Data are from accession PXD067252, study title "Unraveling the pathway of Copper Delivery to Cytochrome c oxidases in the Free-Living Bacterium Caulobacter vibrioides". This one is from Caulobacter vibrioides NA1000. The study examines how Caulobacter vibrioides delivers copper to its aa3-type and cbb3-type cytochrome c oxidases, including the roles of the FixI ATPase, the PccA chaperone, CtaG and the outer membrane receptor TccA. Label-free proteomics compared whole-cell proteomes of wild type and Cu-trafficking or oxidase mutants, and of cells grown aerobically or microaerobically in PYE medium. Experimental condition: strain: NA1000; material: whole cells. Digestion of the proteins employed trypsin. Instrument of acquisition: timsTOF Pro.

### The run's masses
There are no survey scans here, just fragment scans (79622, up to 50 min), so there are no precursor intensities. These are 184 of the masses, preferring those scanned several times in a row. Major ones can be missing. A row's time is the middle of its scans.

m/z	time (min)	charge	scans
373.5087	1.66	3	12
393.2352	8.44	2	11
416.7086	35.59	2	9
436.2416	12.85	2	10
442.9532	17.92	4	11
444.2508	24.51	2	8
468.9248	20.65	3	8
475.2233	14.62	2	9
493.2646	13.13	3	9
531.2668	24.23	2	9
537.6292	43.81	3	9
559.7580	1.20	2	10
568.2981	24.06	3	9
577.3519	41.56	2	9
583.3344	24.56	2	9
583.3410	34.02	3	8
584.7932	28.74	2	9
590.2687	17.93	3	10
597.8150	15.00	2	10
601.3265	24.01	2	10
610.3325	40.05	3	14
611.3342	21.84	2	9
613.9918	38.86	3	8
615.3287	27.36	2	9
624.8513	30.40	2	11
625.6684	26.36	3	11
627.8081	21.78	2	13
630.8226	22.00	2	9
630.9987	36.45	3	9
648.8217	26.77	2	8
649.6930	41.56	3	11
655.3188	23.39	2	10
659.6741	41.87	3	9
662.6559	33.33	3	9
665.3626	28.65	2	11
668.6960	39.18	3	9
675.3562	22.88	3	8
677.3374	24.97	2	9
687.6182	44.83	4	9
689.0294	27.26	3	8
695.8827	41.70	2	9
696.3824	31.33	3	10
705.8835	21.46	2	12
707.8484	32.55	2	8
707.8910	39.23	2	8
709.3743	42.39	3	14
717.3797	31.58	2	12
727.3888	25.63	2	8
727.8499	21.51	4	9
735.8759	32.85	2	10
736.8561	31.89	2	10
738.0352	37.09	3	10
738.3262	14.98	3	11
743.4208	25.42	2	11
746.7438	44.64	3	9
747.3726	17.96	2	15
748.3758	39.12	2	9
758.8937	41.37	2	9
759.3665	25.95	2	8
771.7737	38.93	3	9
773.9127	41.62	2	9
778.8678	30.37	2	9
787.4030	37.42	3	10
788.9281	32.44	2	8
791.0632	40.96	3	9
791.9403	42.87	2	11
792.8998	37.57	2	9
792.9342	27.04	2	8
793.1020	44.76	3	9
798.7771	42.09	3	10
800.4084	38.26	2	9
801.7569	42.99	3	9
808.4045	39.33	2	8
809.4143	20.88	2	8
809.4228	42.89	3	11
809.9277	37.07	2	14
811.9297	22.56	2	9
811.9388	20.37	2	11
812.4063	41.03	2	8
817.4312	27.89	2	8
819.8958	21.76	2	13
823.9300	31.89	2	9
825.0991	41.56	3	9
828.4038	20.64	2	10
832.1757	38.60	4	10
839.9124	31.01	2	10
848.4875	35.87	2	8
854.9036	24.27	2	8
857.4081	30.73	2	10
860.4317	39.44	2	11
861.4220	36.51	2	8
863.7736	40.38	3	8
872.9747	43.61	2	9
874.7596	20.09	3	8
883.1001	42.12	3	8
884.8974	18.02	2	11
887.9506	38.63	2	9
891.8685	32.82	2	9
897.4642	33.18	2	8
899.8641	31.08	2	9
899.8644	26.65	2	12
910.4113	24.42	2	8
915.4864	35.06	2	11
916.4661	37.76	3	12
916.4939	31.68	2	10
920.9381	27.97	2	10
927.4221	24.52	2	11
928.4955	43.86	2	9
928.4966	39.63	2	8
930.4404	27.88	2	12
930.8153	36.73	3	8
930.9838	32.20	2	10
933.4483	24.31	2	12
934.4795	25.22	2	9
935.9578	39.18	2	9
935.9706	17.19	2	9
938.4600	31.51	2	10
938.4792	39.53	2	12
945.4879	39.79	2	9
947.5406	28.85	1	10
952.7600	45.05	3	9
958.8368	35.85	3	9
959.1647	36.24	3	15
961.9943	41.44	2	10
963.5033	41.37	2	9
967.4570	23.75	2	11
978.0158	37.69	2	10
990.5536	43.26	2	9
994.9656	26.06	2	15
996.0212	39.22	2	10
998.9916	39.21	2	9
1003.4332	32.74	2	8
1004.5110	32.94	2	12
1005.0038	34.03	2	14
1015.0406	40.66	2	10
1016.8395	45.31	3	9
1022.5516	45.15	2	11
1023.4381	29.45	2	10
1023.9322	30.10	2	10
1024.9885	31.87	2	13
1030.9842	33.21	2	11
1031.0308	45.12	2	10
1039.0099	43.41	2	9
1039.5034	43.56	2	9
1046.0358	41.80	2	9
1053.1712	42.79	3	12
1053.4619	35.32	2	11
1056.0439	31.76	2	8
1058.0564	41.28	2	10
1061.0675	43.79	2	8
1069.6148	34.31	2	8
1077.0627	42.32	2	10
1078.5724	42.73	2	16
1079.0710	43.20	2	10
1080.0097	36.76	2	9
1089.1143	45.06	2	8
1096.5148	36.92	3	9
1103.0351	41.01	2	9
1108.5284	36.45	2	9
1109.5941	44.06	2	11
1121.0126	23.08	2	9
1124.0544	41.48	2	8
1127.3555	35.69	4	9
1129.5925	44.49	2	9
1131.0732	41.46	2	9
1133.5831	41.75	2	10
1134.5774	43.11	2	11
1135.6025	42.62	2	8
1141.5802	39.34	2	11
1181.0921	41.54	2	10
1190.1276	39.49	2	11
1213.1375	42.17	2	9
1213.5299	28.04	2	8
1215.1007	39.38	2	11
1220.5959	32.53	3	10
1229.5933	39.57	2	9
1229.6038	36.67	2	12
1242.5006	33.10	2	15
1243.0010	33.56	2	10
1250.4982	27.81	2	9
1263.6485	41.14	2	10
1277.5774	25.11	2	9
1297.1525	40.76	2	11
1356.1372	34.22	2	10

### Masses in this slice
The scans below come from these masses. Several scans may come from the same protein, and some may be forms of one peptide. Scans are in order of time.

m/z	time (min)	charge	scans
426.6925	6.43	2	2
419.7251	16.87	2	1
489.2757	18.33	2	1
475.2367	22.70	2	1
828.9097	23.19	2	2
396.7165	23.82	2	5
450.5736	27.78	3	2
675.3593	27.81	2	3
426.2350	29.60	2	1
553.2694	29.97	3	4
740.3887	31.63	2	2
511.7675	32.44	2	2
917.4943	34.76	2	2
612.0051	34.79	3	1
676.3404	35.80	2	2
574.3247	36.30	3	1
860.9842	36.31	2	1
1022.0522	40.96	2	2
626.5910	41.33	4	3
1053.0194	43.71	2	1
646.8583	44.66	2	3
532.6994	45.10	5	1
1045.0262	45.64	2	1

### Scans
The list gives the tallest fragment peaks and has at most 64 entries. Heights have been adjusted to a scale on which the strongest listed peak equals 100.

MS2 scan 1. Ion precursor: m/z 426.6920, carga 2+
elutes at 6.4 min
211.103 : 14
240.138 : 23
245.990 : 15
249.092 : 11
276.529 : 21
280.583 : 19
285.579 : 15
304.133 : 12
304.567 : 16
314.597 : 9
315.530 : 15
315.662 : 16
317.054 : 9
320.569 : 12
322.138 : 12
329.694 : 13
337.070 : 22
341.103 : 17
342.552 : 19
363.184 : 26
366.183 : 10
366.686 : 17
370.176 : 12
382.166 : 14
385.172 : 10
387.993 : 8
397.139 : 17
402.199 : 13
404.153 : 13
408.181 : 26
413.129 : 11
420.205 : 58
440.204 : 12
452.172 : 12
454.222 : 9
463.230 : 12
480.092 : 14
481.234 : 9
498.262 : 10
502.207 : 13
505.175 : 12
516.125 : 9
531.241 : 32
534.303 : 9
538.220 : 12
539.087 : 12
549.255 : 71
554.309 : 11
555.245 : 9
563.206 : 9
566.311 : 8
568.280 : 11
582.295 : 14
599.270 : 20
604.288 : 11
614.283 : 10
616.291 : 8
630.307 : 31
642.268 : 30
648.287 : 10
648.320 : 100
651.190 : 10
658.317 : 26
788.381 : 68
Best candidate: GM[+15.9949]VEGTDK - 99%
Protein: Inositol-1-monophosphatase (suhB, Q9A3D5)
Labelled peaks: y3 = 363.184; y4 = 420.205; y5 = 549.255; y6 = 648.320; b3 = 304.133; y4-H2O = 402.199; y5-H2O = 531.241; y6-H2O = 630.307; y6-H2O^2 = 315.662

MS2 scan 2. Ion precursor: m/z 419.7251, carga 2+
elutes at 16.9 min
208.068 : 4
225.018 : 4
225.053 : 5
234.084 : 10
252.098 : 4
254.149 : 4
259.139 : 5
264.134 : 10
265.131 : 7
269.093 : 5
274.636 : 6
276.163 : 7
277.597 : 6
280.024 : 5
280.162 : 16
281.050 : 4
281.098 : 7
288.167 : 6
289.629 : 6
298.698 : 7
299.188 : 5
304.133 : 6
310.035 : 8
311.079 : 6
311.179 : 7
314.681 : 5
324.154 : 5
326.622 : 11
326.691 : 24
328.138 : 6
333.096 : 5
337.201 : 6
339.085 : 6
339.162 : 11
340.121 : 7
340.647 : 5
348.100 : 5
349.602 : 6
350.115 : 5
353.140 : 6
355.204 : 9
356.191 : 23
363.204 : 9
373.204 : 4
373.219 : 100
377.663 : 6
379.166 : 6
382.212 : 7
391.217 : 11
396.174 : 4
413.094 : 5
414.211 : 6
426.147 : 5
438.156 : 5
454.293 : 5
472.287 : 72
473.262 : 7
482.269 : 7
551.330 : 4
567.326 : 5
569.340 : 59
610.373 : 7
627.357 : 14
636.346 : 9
Best candidate: GET[-18.0106]PVPTR - 85%
Protein: 3-hydroxybutyryl-CoA dehydrogenase (CCNA_00752, A0A0H3C7Q1)
Labelled peaks: y2 = 276.163; y3 = 373.219; y4 = 472.287; y5 = 569.340; y6^2 = 326.691; y7^2 = 391.217; y2-NH3 = 259.139; y3-H2O = 355.204; y3-NH3 = 356.191; y5-H2O = 551.330; y7-H2O^2 = 382.212; b3-H2O = 252.098

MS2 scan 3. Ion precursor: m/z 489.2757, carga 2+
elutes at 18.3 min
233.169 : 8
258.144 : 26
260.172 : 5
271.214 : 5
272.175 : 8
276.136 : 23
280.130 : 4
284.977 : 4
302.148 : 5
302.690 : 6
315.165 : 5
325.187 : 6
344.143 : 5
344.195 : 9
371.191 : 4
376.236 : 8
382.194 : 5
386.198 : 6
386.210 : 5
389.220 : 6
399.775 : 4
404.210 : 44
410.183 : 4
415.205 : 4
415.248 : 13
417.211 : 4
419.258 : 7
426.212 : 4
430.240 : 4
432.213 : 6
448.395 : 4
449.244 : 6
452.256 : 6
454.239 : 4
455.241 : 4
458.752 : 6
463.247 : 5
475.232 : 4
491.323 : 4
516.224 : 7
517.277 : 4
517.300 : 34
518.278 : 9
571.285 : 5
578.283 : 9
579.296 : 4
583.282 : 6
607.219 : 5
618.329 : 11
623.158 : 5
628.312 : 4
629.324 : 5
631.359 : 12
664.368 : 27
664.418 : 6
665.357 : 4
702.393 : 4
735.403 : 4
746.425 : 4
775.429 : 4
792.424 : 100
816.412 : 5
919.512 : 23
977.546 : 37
Best candidate: GKGAFLGAEK - 99%
Protein: Inositol-1-monophosphatase (suhB, Q9A3D5)
Labelled peaks: y4 = 404.210; y5 = 517.300; y6 = 664.368; y7 = 735.403; y8 = 792.424; b7 = 631.359; b8 = 702.393; y2-H2O = 258.144; y4-H2O = 386.198; y9-NH3^2 = 452.256; prec = 977.546; internal-GAF = 276.136; internal-LGAE = 371.191; internal-GAFL = 389.220

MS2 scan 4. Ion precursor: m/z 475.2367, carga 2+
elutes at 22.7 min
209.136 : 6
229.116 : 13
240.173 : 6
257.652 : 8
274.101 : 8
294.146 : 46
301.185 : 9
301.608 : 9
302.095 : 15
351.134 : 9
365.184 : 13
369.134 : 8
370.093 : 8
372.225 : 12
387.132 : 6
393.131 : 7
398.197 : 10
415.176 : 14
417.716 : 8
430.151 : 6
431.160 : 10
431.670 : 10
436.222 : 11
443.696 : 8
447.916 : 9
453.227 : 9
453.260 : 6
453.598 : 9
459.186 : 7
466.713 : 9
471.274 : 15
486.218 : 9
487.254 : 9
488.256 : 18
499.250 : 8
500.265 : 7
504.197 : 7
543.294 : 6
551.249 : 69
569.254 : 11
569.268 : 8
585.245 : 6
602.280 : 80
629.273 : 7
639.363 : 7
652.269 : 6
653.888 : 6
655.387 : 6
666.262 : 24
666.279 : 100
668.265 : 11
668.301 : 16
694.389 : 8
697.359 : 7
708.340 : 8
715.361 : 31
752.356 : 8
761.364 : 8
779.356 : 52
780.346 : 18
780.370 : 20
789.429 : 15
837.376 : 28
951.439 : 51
Best candidate: GIIDDAAM[+15.9949]K - 99%
Protein: 3-hydroxybutyryl-CoA dehydrogenase (CCNA_00752, A0A0H3C7Q1)
Labelled peaks: y2 = 294.146; y3 = 365.184; y4 = 436.222; y5 = 551.249; y6 = 666.279; y7 = 779.356; y3-CH4SO = 301.185; y4-CH4SO = 372.225; y5-CH4SO = 487.254; y6-CH4SO = 602.280; y7-CH4SO = 715.361; internal-DDA = 302.095

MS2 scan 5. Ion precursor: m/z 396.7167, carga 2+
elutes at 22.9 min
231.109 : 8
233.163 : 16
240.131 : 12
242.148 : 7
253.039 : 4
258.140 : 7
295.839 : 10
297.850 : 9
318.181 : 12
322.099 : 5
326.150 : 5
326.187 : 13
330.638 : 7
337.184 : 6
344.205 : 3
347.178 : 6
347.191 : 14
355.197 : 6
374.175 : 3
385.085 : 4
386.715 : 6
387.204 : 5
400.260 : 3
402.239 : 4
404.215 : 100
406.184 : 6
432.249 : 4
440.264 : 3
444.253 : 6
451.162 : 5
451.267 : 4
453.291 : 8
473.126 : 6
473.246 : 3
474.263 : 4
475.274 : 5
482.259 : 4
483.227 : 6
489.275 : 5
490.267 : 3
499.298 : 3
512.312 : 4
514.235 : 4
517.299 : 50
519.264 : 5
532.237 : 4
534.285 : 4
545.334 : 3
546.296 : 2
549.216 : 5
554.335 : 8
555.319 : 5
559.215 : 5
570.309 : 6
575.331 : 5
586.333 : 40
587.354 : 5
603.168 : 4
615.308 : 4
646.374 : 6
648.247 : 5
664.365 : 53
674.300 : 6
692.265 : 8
Against scan 3, this peptide measures about 185.12 Da lighter. Recurring here: scan 3's y4, y5 and y6.
Best candidate: GAFLGAEK - 95%
Protein: Inositol-1-monophosphatase (suhB, Q9A3D5)
Labelled peaks: y3 = 347.191; y4 = 404.215; y5 = 517.299; y6 = 664.365; y2-H2O = 258.140; internal-LGA = 242.148; internal-FLG = 318.181

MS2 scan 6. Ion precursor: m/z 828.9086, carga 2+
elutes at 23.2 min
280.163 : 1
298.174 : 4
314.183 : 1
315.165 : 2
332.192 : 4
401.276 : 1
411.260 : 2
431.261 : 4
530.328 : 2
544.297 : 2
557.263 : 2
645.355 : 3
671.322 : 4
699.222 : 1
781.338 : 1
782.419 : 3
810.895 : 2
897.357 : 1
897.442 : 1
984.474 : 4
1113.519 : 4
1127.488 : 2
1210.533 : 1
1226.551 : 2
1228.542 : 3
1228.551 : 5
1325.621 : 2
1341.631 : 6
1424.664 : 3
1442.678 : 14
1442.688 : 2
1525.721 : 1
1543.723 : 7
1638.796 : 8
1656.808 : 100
Best candidate: ITTIDESDHDVVQGK - 99%
Protein: Inositol-1-monophosphatase (suhB, Q9A3D5)
Labelled peaks: y3 = 332.192; y4 = 431.261; y5 = 530.328; y6 = 645.355; y7 = 782.419; y8 = 897.442; y9 = 984.474; y10 = 1113.519; y10^2 = 557.263; y11 = 1228.542; y12 = 1341.631; y12^2 = 671.322; y13 = 1442.678; y14 = 1543.723; b5 = 544.297; b10 = 1127.488; b11 = 1226.551; b12 = 1325.621; y3-H2O = 314.183; y3-NH3 = 315.165; y11-H2O = 1210.533; y13-H2O = 1424.664; y14-H2O = 1525.721; b3-H2O = 298.174; b4-H2O = 411.260; prec = 1656.808

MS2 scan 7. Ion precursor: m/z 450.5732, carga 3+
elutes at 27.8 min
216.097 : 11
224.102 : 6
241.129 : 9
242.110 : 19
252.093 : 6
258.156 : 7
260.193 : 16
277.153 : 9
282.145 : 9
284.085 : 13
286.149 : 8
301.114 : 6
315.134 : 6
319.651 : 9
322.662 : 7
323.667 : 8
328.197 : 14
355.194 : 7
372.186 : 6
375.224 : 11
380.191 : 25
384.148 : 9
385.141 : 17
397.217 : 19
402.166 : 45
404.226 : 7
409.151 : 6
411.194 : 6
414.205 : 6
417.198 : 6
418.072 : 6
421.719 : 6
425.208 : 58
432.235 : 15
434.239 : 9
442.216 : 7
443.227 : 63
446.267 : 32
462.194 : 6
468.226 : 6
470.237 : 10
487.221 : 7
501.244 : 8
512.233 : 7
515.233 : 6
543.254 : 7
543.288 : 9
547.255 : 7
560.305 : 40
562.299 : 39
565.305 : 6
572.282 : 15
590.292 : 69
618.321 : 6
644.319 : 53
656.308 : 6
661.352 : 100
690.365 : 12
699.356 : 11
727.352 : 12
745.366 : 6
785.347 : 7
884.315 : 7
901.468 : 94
Best candidate: KGAADFVTNADIK - 99%
Protein: Inositol-1-monophosphatase (suhB, Q9A3D5)
Labelled peaks: y2 = 260.193; y3 = 375.224; y4 = 446.267; y5 = 560.305; y6 = 661.352; b4 = 328.197; b5 = 443.227; b6 = 590.292; y5-NH3 = 543.288; y6-NH3 = 644.319; y6-NH3^2 = 322.662; b5-H2O = 425.208; b6-H2O = 572.282; a6 = 562.299; internal-TN = 216.097; internal-NAD = 301.114; internal-TNAD = 402.166

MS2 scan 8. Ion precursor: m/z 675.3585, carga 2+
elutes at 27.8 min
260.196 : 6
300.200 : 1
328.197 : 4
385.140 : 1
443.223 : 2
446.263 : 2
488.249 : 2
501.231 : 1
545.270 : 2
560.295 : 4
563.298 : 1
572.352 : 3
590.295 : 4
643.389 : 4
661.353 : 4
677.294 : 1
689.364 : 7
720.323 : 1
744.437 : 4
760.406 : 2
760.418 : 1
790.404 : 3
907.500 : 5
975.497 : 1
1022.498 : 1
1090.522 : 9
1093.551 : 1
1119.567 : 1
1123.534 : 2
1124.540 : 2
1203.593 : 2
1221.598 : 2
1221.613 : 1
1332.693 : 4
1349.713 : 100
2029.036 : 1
The same neutral mass as scan 7, at another charge and at about the same time. Shared peaks include scan 7's b4, b5, b6, y2, y4, y5 and y6.
Best candidate: KGAADFVTNADIK - 99%
Protein: Inositol-1-monophosphatase (suhB, Q9A3D5)
Labelled peaks: y2 = 260.196; y4 = 446.263; y5 = 560.295; y6 = 661.353; y7 = 760.418; y8 = 907.500; y9 = 1022.498; y10 = 1093.551; y12 = 1221.613; b4 = 328.197; b5 = 443.223; b6 = 590.295; b7 = 689.364; b8 = 790.404; b10 = 975.497; b10^2 = 488.249; b11 = 1090.522; b12 = 1203.593; prec = 1349.713

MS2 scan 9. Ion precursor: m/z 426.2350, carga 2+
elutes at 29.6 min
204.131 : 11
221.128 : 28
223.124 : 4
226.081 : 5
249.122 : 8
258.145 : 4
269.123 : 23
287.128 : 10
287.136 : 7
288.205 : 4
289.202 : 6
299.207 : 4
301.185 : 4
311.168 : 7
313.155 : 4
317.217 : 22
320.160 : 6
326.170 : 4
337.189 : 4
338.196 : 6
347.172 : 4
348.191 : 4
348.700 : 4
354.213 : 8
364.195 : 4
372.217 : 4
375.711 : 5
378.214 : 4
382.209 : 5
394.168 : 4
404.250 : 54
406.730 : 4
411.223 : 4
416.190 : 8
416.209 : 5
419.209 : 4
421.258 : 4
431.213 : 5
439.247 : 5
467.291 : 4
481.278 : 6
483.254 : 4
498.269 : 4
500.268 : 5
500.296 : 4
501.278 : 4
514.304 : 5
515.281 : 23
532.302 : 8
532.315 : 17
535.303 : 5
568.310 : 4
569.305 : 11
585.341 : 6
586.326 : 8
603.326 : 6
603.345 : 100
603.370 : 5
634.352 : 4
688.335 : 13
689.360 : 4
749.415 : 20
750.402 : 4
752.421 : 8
Best candidate: TFAQSLGK - 99%
Protein: 3-hydroxybutyryl-CoA dehydrogenase (CCNA_00752, A0A0H3C7Q1)
Labelled peaks: y2 = 204.131; y3 = 317.217; y4 = 404.250; y5 = 532.315; y6 = 603.345; y7^2 = 375.711; b2 = 249.122; b3 = 320.160; y3-H2O = 299.207; y5-H2O = 514.304; y5-NH3 = 515.281; y5-NH3^2 = 258.145; y6-H2O = 585.341; y6-NH3 = 586.326; b7-NH3 = 688.335; a2 = 221.128; internal-AQS-H2O = 269.123; internal-AQS = 287.136; internal-FAQ = 347.172

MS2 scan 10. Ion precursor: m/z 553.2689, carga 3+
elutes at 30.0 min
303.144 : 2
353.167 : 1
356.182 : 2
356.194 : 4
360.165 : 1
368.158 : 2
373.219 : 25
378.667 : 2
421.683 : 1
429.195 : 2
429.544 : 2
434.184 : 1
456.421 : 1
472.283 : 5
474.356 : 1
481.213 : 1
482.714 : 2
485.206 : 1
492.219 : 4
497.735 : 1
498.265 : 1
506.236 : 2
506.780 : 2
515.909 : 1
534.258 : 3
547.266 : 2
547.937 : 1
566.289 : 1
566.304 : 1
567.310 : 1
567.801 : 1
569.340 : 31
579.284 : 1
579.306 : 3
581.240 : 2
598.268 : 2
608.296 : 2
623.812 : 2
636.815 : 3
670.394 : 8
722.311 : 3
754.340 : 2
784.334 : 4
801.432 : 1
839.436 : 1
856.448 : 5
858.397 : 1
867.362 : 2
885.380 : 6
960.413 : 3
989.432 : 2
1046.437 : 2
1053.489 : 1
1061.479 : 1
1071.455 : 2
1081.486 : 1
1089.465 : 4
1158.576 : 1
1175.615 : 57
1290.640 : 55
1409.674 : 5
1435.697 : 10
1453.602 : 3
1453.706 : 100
Relative to scan 2, the neutral mass is about 819.35 Da heavier. The peaks in common include that scan's y3, y4 and y5.
Best candidate: GFYDYRGETPVPTR - 99%
Protein: 3-hydroxybutyryl-CoA dehydrogenase (CCNA_00752, A0A0H3C7Q1)
Labelled peaks: y3 = 373.219; y4 = 472.283; y5 = 569.340; y6 = 670.394; y8 = 856.448; y9^2 = 506.780; y10 = 1175.615; y11 = 1290.640; y12 = 1453.706; b3 = 368.158; b9 = 1089.465; y3-NH3 = 356.194; y9-NH3^2 = 498.265; y10-H2O^2 = 579.306; y11-H2O^2 = 636.815; y12-H2O = 1435.697; b6-H2O = 784.334; b9-H2O = 1071.455; prec-H2O^3 = 547.266; internal-DYRG = 492.219; internal-YRGE = 506.236

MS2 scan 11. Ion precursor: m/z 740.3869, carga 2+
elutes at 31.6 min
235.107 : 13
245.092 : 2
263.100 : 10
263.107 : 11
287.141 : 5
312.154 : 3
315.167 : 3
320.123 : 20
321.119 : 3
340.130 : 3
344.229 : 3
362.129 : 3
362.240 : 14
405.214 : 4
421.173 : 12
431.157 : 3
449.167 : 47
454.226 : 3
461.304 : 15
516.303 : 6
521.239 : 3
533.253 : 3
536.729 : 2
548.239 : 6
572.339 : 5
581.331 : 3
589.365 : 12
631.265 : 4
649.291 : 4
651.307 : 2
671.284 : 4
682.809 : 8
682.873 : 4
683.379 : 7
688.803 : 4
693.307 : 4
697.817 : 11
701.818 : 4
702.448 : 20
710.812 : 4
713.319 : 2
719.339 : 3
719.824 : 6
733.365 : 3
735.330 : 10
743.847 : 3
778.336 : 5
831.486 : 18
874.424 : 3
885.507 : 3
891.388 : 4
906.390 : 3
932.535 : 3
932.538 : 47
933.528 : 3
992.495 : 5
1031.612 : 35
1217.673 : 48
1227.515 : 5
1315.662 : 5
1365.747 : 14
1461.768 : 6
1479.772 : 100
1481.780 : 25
Best candidate: DFGEVTELQVSKK - 99%
Protein: Inositol-1-monophosphatase (suhB, Q9A3D5)
Labelled peaks: y3 = 362.240; y4 = 461.304; y5 = 589.365; y6 = 702.448; y7 = 831.486; y8 = 932.538; y9 = 1031.612; y9^2 = 516.303; y11 = 1217.673; y12^2 = 682.873; b2 = 263.100; b3 = 320.123; b4 = 449.167; b5 = 548.239; b6 = 649.291; b7 = 778.336; y3-H2O = 344.229; y5-NH3 = 572.339; b2-H2O = 245.092; b4-H2O = 431.157; b6-H2O = 631.265; b12-H2O = 1315.662; a2 = 235.107; a4 = 421.173; prec = 1479.772; internal-QVS = 315.167

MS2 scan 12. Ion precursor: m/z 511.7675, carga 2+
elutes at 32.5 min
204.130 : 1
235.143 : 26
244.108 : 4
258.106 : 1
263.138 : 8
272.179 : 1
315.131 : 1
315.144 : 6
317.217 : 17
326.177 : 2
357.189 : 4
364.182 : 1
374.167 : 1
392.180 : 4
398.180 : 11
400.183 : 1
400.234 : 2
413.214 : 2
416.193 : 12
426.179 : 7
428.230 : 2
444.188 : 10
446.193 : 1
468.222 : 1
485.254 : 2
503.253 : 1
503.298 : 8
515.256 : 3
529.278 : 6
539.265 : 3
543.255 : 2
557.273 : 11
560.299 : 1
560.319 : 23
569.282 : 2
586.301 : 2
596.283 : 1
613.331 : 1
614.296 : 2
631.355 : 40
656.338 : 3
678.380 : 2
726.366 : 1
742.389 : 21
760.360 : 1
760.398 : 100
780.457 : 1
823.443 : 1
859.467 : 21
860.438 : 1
Best candidate: YVEAGWLGK - 99%
Protein: 3-hydroxybutyryl-CoA dehydrogenase (CCNA_00752, A0A0H3C7Q1)
Labelled peaks: y3 = 317.217; y4 = 503.298; y5 = 560.319; y6 = 631.355; y7 = 760.398; y8 = 859.467; b2 = 263.138; b3 = 392.180; y7-H2O = 742.389; b3-H2O = 374.167; a2 = 235.143; a3 = 364.182; prec-NH3^2 = 503.253; internal-GW = 244.108; internal-EAG = 258.106; internal-AGW = 315.144; internal-GWL = 357.189; internal-AGWL = 428.230; internal-EAGW = 444.188

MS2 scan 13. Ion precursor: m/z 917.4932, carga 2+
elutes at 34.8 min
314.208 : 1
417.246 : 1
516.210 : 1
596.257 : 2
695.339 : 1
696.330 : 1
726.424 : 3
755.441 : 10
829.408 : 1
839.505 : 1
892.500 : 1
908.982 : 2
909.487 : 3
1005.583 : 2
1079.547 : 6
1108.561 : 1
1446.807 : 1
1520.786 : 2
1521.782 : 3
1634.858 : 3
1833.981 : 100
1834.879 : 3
Best candidate: SILASNQDLHPQILER - 90%
Protein: Inositol-1-monophosphatase (suhB, Q9A3D5)
Labelled peaks: y3 = 417.246; y6 = 755.441; y7 = 892.500; y8 = 1005.583; y13 = 1520.786; b3 = 314.208; b8 = 829.408; b10 = 1079.547; prec-NH3^2 = 908.982; prec = 1833.981; prec-NH3^2 M+1 = 909.487; y13 M+1 = 1521.782

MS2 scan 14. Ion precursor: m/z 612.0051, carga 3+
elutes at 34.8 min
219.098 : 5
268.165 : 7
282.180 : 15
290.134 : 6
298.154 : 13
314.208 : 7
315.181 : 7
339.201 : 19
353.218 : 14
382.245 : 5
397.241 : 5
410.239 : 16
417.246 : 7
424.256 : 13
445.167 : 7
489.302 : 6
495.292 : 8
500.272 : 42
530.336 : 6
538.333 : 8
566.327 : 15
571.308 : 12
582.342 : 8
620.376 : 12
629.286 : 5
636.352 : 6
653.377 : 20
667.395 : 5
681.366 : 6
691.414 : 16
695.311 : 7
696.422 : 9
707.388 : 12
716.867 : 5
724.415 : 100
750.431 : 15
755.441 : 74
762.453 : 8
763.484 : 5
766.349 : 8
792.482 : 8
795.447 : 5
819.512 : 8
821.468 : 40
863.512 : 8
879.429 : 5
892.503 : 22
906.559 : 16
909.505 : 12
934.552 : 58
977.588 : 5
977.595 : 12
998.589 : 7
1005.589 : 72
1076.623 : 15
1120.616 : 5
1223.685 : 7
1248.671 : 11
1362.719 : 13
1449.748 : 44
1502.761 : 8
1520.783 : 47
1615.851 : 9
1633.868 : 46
Same neutral mass as scan 13, in a different charge state and at about the same time. Shared peaks include that scan's b3, y3, y6, y7, y8 and y13.
Best candidate: SILASNQDLHPQILER - 90%
Protein: Inositol-1-monophosphatase (suhB, Q9A3D5)
Labelled peaks: y3 = 417.246; y4 = 530.336; y6 = 755.441; y7 = 892.503; y8 = 1005.589; y9 = 1120.616; y10 = 1248.671; y11 = 1362.719; y12 = 1449.748; y13 = 1520.783; y14 = 1633.868; b3 = 314.208; y12-NH3^2 = 716.867; y13-H2O = 1502.761; y14-H2O = 1615.851; internal-PQI = 339.201; internal-SNQD = 445.167
Probably co-isolated: WKPVAAAPLAAE, 2+, precursor 612.34. Ions: y2 = 219.098; y3 = 290.134; b2 = 315.181; y5 = 500.272; y6 = 571.308; b5 = 582.342; b6 = 653.377; b7 = 724.415; b8 = 821.468; y10 = 909.505; b9 = 934.552; b11 = 1076.623

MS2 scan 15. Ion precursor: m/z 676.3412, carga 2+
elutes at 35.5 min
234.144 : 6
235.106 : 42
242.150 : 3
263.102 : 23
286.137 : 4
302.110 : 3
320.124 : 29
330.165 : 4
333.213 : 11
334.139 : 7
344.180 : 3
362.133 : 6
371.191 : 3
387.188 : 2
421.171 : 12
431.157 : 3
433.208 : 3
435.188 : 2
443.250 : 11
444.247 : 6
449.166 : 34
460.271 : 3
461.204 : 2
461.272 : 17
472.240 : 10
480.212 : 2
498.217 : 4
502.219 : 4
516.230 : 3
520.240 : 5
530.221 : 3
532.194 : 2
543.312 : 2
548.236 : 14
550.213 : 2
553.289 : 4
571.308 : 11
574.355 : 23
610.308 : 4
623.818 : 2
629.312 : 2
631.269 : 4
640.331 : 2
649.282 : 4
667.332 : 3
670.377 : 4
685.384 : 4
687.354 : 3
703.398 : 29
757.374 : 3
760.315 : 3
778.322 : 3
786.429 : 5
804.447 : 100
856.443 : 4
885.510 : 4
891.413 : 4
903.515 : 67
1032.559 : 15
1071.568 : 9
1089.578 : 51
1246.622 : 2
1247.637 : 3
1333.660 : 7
Relative to scan 11, this peptide measures about 128.09 Da lighter. Recurring here: scan 11's b2, b3, b4, b5, b6 and b7. Shifted by that mass: that scan's y3 to 234.144 (y2 here), y4 to 333.213 (y3 here), y5 to 461.272 (y4 here), y6 to 574.355 (y5 here), y7 to 703.398 (y6 here).
Best candidate: DFGEVTELQVSK - 99%
Protein: Inositol-1-monophosphatase (suhB, Q9A3D5)
Labelled peaks: y2 = 234.144; y3 = 333.213; y4 = 461.272; y5 = 574.355; y6 = 703.398; y7 = 804.447; y8 = 903.515; y9 = 1032.559; y10 = 1089.578; b2 = 263.102; b3 = 320.124; b4 = 449.166; b5 = 548.236; b6 = 649.282; b7 = 778.322; b8 = 891.413; y4-NH3 = 444.247; y6-H2O = 685.384; y7-H2O = 786.429; y8-H2O = 885.510; y10-H2O = 1071.568; y11-NH3^2 = 610.308; b3-H2O = 302.110; b4-H2O = 431.157; b5-H2O = 530.221; b6-H2O = 631.269; b7-H2O = 760.315; a2 = 235.106; a4 = 421.171; a5 = 520.240; prec-H2O^2 = 667.332; internal-LQ = 242.150; internal-GEV = 286.137; internal-EVT = 330.165; internal-FGE = 334.139; internal-TEL = 344.180; internal-ELQ = 371.191; internal-GEVT = 387.188; internal-FGEV = 433.208; internal-VTEL = 443.250; internal-TELQ = 472.240

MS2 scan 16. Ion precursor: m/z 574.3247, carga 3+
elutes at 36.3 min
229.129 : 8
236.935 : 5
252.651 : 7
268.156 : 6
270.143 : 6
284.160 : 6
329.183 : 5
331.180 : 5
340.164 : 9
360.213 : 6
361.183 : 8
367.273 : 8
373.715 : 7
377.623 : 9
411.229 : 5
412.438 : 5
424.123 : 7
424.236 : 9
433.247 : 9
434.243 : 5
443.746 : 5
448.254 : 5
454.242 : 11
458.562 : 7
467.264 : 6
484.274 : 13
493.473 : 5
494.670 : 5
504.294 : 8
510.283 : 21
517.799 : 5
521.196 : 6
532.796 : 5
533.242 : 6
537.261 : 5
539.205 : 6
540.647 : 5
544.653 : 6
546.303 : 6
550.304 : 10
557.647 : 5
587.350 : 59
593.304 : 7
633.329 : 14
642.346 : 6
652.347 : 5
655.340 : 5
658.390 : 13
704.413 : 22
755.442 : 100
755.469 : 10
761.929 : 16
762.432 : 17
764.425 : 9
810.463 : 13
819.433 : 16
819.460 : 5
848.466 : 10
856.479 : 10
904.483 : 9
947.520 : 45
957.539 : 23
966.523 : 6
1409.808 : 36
Best candidate: TPLTTHLTTPALIDAR - 99%
Protein: PiuB-family transmembrane transporter (CCNA_03022, A0A0H3CDQ3)
Labelled peaks: y3 = 361.183; y5 = 587.350; y6 = 658.390; y7 = 755.442; y8 = 856.479; y9 = 957.539; y14^2 = 761.929; y15^2 = 810.463; b7 = 764.425; b8^2 = 433.247; b9 = 966.523; y2-NH3 = 229.129; b6-H2O = 633.329; b7-H2O^2 = 373.715; b8-H2O^2 = 424.236; internal-TPA = 270.143; internal-TTH = 340.164; y14^2 M+1 = 762.432

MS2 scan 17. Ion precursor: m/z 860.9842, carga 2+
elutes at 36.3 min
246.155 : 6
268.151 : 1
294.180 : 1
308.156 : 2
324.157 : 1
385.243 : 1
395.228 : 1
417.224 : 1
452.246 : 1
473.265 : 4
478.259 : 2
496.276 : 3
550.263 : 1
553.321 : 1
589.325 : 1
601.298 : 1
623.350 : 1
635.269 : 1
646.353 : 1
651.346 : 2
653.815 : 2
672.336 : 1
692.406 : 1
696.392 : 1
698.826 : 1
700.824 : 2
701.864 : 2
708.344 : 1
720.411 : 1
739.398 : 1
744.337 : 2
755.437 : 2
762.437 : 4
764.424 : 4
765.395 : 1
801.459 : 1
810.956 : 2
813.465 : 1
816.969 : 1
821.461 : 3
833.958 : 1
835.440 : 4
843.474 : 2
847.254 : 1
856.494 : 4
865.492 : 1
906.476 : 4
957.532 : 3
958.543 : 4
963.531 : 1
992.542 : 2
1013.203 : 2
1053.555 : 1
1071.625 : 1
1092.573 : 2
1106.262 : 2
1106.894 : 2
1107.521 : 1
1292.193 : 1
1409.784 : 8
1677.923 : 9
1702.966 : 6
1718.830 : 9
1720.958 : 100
Same neutral mass as scan 16, at another charge and at about the same time. Recurring here: scan 16's b7, y7, y8 and y9.
Best candidate: TPLTTHLTTPALIDAR - 90%
Protein: PiuB-family transmembrane transporter (CCNA_03022, A0A0H3CDQ3)
Labelled peaks: y2 = 246.155; y7 = 755.437; y8 = 856.494; y9 = 957.532; y13 = 1409.784; b6 = 651.346; b7 = 764.424; b8 = 865.492; y12-NH3^2 = 646.353; y13-H2O^2 = 696.392; y15-H2O^2 = 801.459; b3-H2O = 294.180; b4-H2O = 395.228; b5-H2O = 496.276; a6 = 623.350; prec = 1720.958; y9 M+1 = 958.543

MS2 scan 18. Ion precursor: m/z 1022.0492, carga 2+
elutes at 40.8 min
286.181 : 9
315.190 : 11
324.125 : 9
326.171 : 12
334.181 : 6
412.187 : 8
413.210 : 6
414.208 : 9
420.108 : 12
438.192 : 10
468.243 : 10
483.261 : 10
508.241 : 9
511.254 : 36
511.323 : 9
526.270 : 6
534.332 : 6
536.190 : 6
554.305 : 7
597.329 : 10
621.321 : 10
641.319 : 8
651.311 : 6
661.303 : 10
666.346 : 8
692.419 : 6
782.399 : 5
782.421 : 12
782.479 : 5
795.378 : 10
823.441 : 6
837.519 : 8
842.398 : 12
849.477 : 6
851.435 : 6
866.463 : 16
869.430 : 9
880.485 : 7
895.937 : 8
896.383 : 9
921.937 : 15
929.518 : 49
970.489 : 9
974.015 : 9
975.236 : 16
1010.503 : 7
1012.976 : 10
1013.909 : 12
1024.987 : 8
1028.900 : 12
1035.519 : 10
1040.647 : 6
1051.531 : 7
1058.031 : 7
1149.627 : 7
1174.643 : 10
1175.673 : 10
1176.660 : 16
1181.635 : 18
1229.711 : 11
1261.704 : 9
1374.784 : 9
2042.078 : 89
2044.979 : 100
Best candidate: ANPEVSAISPQISGSAFLVR - 90%
Protein: ABC-type transport system involved in lipoprotein release, permease component LolE (lolE, A0A0H3C6Z9)
Labelled peaks: y4 = 534.332; y6 = 692.419; y11 = 1174.643; y12 = 1261.704; y13 = 1374.784; y18^2 = 929.518; b4 = 412.187; b5 = 511.254; b8 = 782.399; b9 = 869.430; b7-H2O = 651.311; b9-H2O = 851.435; a5 = 483.261

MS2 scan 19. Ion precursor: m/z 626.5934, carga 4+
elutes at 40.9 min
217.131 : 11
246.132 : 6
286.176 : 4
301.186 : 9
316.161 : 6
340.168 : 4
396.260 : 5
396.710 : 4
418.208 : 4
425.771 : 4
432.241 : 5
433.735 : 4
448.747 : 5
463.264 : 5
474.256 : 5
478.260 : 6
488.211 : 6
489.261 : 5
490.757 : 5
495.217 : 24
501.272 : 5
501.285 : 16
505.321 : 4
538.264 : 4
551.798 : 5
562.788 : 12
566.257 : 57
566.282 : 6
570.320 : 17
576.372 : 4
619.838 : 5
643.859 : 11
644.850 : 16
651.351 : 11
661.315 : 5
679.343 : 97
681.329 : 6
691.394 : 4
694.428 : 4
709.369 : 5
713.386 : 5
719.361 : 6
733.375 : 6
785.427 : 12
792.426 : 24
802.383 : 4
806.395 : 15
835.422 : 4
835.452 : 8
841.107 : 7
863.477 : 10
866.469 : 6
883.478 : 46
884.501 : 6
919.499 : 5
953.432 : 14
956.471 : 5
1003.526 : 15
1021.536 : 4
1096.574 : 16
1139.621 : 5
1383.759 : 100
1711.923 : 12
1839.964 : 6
Best candidate: HLDEAILATGVPFAGKPGHGQFLK - 90%
Protein: Inositol-1-monophosphatase (suhB, Q9A3D5)
Labelled peaks: y8 = 883.478; y11 = 1139.621; y11^2 = 570.320; y12^2 = 643.859; y13 = 1383.759; y17 = 1711.923; y21^3 = 713.386; b4 = 495.217; b5 = 566.257; b6 = 679.343; b6^2 = 340.168; b7 = 792.426; b7^2 = 396.710; b8 = 863.477; b8^2 = 432.241; b10 = 1021.536; y8-NH3^2 = 433.735; b10-H2O = 1003.526; b11-H2O^2 = 551.798; b14-H2O^2 = 709.369; a5 = 538.264; a6 = 651.351; internal-LAT = 286.176; internal-PFAGK = 501.285

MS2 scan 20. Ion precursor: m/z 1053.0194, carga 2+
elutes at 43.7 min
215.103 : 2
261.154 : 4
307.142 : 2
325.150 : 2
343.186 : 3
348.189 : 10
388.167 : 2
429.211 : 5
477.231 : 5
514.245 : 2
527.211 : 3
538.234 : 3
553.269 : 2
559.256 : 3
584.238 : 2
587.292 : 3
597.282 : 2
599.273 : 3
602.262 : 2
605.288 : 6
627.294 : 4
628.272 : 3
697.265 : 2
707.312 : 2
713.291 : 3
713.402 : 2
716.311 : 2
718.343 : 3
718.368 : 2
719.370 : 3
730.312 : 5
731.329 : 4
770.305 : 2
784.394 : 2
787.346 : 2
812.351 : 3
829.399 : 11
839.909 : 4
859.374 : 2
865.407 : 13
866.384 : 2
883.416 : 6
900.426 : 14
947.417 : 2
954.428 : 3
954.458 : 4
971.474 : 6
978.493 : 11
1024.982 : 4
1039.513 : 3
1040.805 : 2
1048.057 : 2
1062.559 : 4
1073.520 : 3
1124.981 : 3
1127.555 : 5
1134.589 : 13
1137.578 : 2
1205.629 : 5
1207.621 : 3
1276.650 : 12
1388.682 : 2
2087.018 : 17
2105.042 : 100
Best candidate: NLNSWDVAAGVLM[+15.9949]IQESGGK - 99%
Protein: Inositol-1-monophosphatase (suhB, Q9A3D5)
Labelled peaks: y3 = 261.154; y4 = 348.189; y5 = 477.231; y6 = 605.288; y7 = 718.368; y8 = 865.407; y9 = 978.493; y11 = 1134.589; y12 = 1205.629; y13 = 1276.650; b4 = 429.211; b6 = 730.312; b7 = 829.399; b8 = 900.426; b9 = 971.474; b11 = 1127.555; b3-NH3 = 325.150; b5-H2O = 597.282; b6-NH3 = 713.291; b7-NH3 = 812.351; b9-NH3 = 954.428; prec = 2105.042

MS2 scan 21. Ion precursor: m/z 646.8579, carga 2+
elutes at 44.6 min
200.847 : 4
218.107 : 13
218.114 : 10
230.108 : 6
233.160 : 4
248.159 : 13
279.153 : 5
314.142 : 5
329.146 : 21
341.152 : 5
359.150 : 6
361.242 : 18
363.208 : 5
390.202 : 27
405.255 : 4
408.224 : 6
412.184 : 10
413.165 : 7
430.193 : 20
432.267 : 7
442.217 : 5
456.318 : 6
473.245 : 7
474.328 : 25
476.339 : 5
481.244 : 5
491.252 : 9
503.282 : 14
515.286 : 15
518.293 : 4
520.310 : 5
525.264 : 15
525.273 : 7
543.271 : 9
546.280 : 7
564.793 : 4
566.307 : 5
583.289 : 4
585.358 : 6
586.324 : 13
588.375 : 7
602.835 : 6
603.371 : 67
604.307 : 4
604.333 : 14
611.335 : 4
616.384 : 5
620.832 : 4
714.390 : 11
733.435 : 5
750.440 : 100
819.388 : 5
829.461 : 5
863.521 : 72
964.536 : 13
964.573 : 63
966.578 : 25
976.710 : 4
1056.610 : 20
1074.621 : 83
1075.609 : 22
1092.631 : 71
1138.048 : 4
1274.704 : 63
Best candidate: AEQTLFELLTK - 99%
Protein: Inositol-1-monophosphatase (suhB, Q9A3D5)
Labelled peaks: y2 = 248.159; y3 = 361.242; y4 = 474.328; y5 = 603.371; y6 = 750.440; y7 = 863.521; y7^2 = 432.267; y8 = 964.573; y9 = 1092.631; y10^2 = 611.335; b3 = 329.146; b4 = 430.193; b5 = 543.271; b7 = 819.388; y4-H2O = 456.318; y5-H2O = 585.358; y9-H2O = 1074.621; y9-NH3 = 1075.609; y10-NH3^2 = 602.835; b4-H2O = 412.184; b4-NH3 = 413.165; b5-H2O = 525.264; a5 = 515.286; internal-LFE = 390.202; internal-TLFE = 491.252

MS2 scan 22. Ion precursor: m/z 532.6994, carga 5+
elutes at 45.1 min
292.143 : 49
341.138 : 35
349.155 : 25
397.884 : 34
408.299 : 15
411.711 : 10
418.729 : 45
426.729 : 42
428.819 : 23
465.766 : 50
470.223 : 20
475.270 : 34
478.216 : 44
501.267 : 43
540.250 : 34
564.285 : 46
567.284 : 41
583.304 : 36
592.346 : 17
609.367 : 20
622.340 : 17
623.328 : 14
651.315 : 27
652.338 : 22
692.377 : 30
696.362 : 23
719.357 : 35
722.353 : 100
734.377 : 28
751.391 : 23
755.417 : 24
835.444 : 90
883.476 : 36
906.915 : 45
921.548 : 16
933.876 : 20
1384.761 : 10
Best candidate: RHLDEAILATGVPFAGKPGHGQFLK - 90%
Protein: Inositol-1-monophosphatase (suhB, Q9A3D5)
Labelled peaks: y5 = 592.346; y8 = 883.476; y13^2 = 692.377; b5 = 651.315; b6 = 722.353; b7 = 835.444; b8-H2O^2 = 465.766; a5 = 623.328

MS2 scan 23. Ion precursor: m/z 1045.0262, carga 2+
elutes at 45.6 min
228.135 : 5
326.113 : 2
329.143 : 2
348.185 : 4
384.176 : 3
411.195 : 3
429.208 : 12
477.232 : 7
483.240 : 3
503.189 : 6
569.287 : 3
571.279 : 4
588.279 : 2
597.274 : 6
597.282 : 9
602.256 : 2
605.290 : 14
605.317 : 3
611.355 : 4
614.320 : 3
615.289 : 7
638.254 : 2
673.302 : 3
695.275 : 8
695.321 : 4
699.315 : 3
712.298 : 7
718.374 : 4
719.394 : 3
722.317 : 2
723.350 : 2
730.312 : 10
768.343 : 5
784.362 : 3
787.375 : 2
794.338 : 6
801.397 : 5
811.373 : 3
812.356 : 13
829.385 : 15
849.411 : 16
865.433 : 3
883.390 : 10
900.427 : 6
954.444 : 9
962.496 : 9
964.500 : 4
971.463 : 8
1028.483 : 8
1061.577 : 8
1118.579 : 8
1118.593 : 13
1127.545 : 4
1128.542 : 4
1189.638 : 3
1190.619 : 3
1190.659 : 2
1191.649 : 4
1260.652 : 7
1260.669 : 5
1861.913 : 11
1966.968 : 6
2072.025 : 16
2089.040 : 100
Against scan 20, the neutral mass is about 15.99 Da lighter. The peaks in common include scan 20's b7, b8, b9, b11, y4, y5, y6 and y7. Moved by the same mass: scan 20's y8 to 849.411, y9 to 962.496, y11 to 1118.593, y12 to 1189.638, y13 to 1260.669.
Best candidate: NLNSWDVAAGVLMIQESGGK - 99%
Protein: Inositol-1-monophosphatase (suhB, Q9A3D5)
Labelled peaks: y4 = 348.185; y5 = 477.232; y6 = 605.290; y7 = 718.374; y8 = 849.411; y9 = 962.496; y10 = 1061.577; y11 = 1118.593; y12 = 1189.638; y13 = 1260.669; y18 = 1861.913; b2 = 228.135; b4 = 429.208; b5 = 615.289; b6 = 730.312; b7 = 829.385; b8 = 900.427; b9 = 971.463; b10 = 1028.483; b11 = 1127.545; y17-H2O^2 = 865.433; b4-H2O = 411.195; b5-H2O = 597.274; b6-H2O = 712.298; b7-H2O = 811.373; b7-NH3 = 812.356; b8-NH3 = 883.390; b9-NH3 = 954.444; prec = 2089.040; internal-NSWD = 503.189; b11 M+1 = 1128.542

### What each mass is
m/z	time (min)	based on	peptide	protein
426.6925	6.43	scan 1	GM[+15.9949]VEGTDK	suhB
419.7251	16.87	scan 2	GET[-18.0106]PVPTR	3-hydroxybutyryl-CoA dehydrogenase (A0A0H3C7Q1)
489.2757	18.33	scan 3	GKGAFLGAEK	suhB
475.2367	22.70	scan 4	GIIDDAAM[+15.9949]K	3-hydroxybutyryl-CoA dehydrogenase (A0A0H3C7Q1)
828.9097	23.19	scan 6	ITTIDESDHDVVQGK	suhB
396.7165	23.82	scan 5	GAFLGAEK	suhB
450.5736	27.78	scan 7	KGAADFVTNADIK	suhB
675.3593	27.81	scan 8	KGAADFVTNADIK	suhB
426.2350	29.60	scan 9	TFAQSLGK	3-hydroxybutyryl-CoA dehydrogenase (A0A0H3C7Q1)
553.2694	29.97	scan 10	GFYDYRGETPVPTR	3-hydroxybutyryl-CoA dehydrogenase (A0A0H3C7Q1)
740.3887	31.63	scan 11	DFGEVTELQVSKK	suhB
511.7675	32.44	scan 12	YVEAGWLGK	3-hydroxybutyryl-CoA dehydrogenase (A0A0H3C7Q1)
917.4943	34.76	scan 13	SILASNQDLHPQILER	suhB
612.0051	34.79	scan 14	SILASNQDLHPQILER	suhB
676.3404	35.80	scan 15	DFGEVTELQVSK	suhB
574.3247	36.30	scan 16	TPLTTHLTTPALIDAR	PiuB-family transmembrane transporter (A0A0H3CDQ3)
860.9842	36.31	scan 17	TPLTTHLTTPALIDAR	PiuB-family transmembrane transporter (A0A0H3CDQ3)
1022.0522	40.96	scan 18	ANPEVSAISPQISGSAFLVR	lolE
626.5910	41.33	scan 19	HLDEAILATGVPFAGKPGHGQFLK	suhB
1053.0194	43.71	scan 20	NLNSWDVAAGVLM[+15.9949]IQESGGK	suhB
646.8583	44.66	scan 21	AEQTLFELLTK	suhB
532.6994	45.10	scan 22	RHLDEAILATGVPFAGKPGHGQFLK	suhB
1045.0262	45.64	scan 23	NLNSWDVAAGVLMIQESGGK	suhB

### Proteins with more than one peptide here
- Scans 1, 3, 5, 6, 7, 8, 11, 13, 14, 15, 19, 20, 21, 22 and 23: 12 peptides of Inositol-1-monophosphatase (suhB, Q9A3D5). These scans cover residues 15-50, 63-70, 124-133, 141-165 and 202-252 of its 256 residues.
- Scans 2, 4, 9, 10 and 12: 5 peptides of 3-hydroxybutyryl-CoA dehydrogenase (CCNA_00752, A0A0H3C7Q1). These scans cover residues 58-66, 170-177, 266-274 and 279-292 of its 292 residues.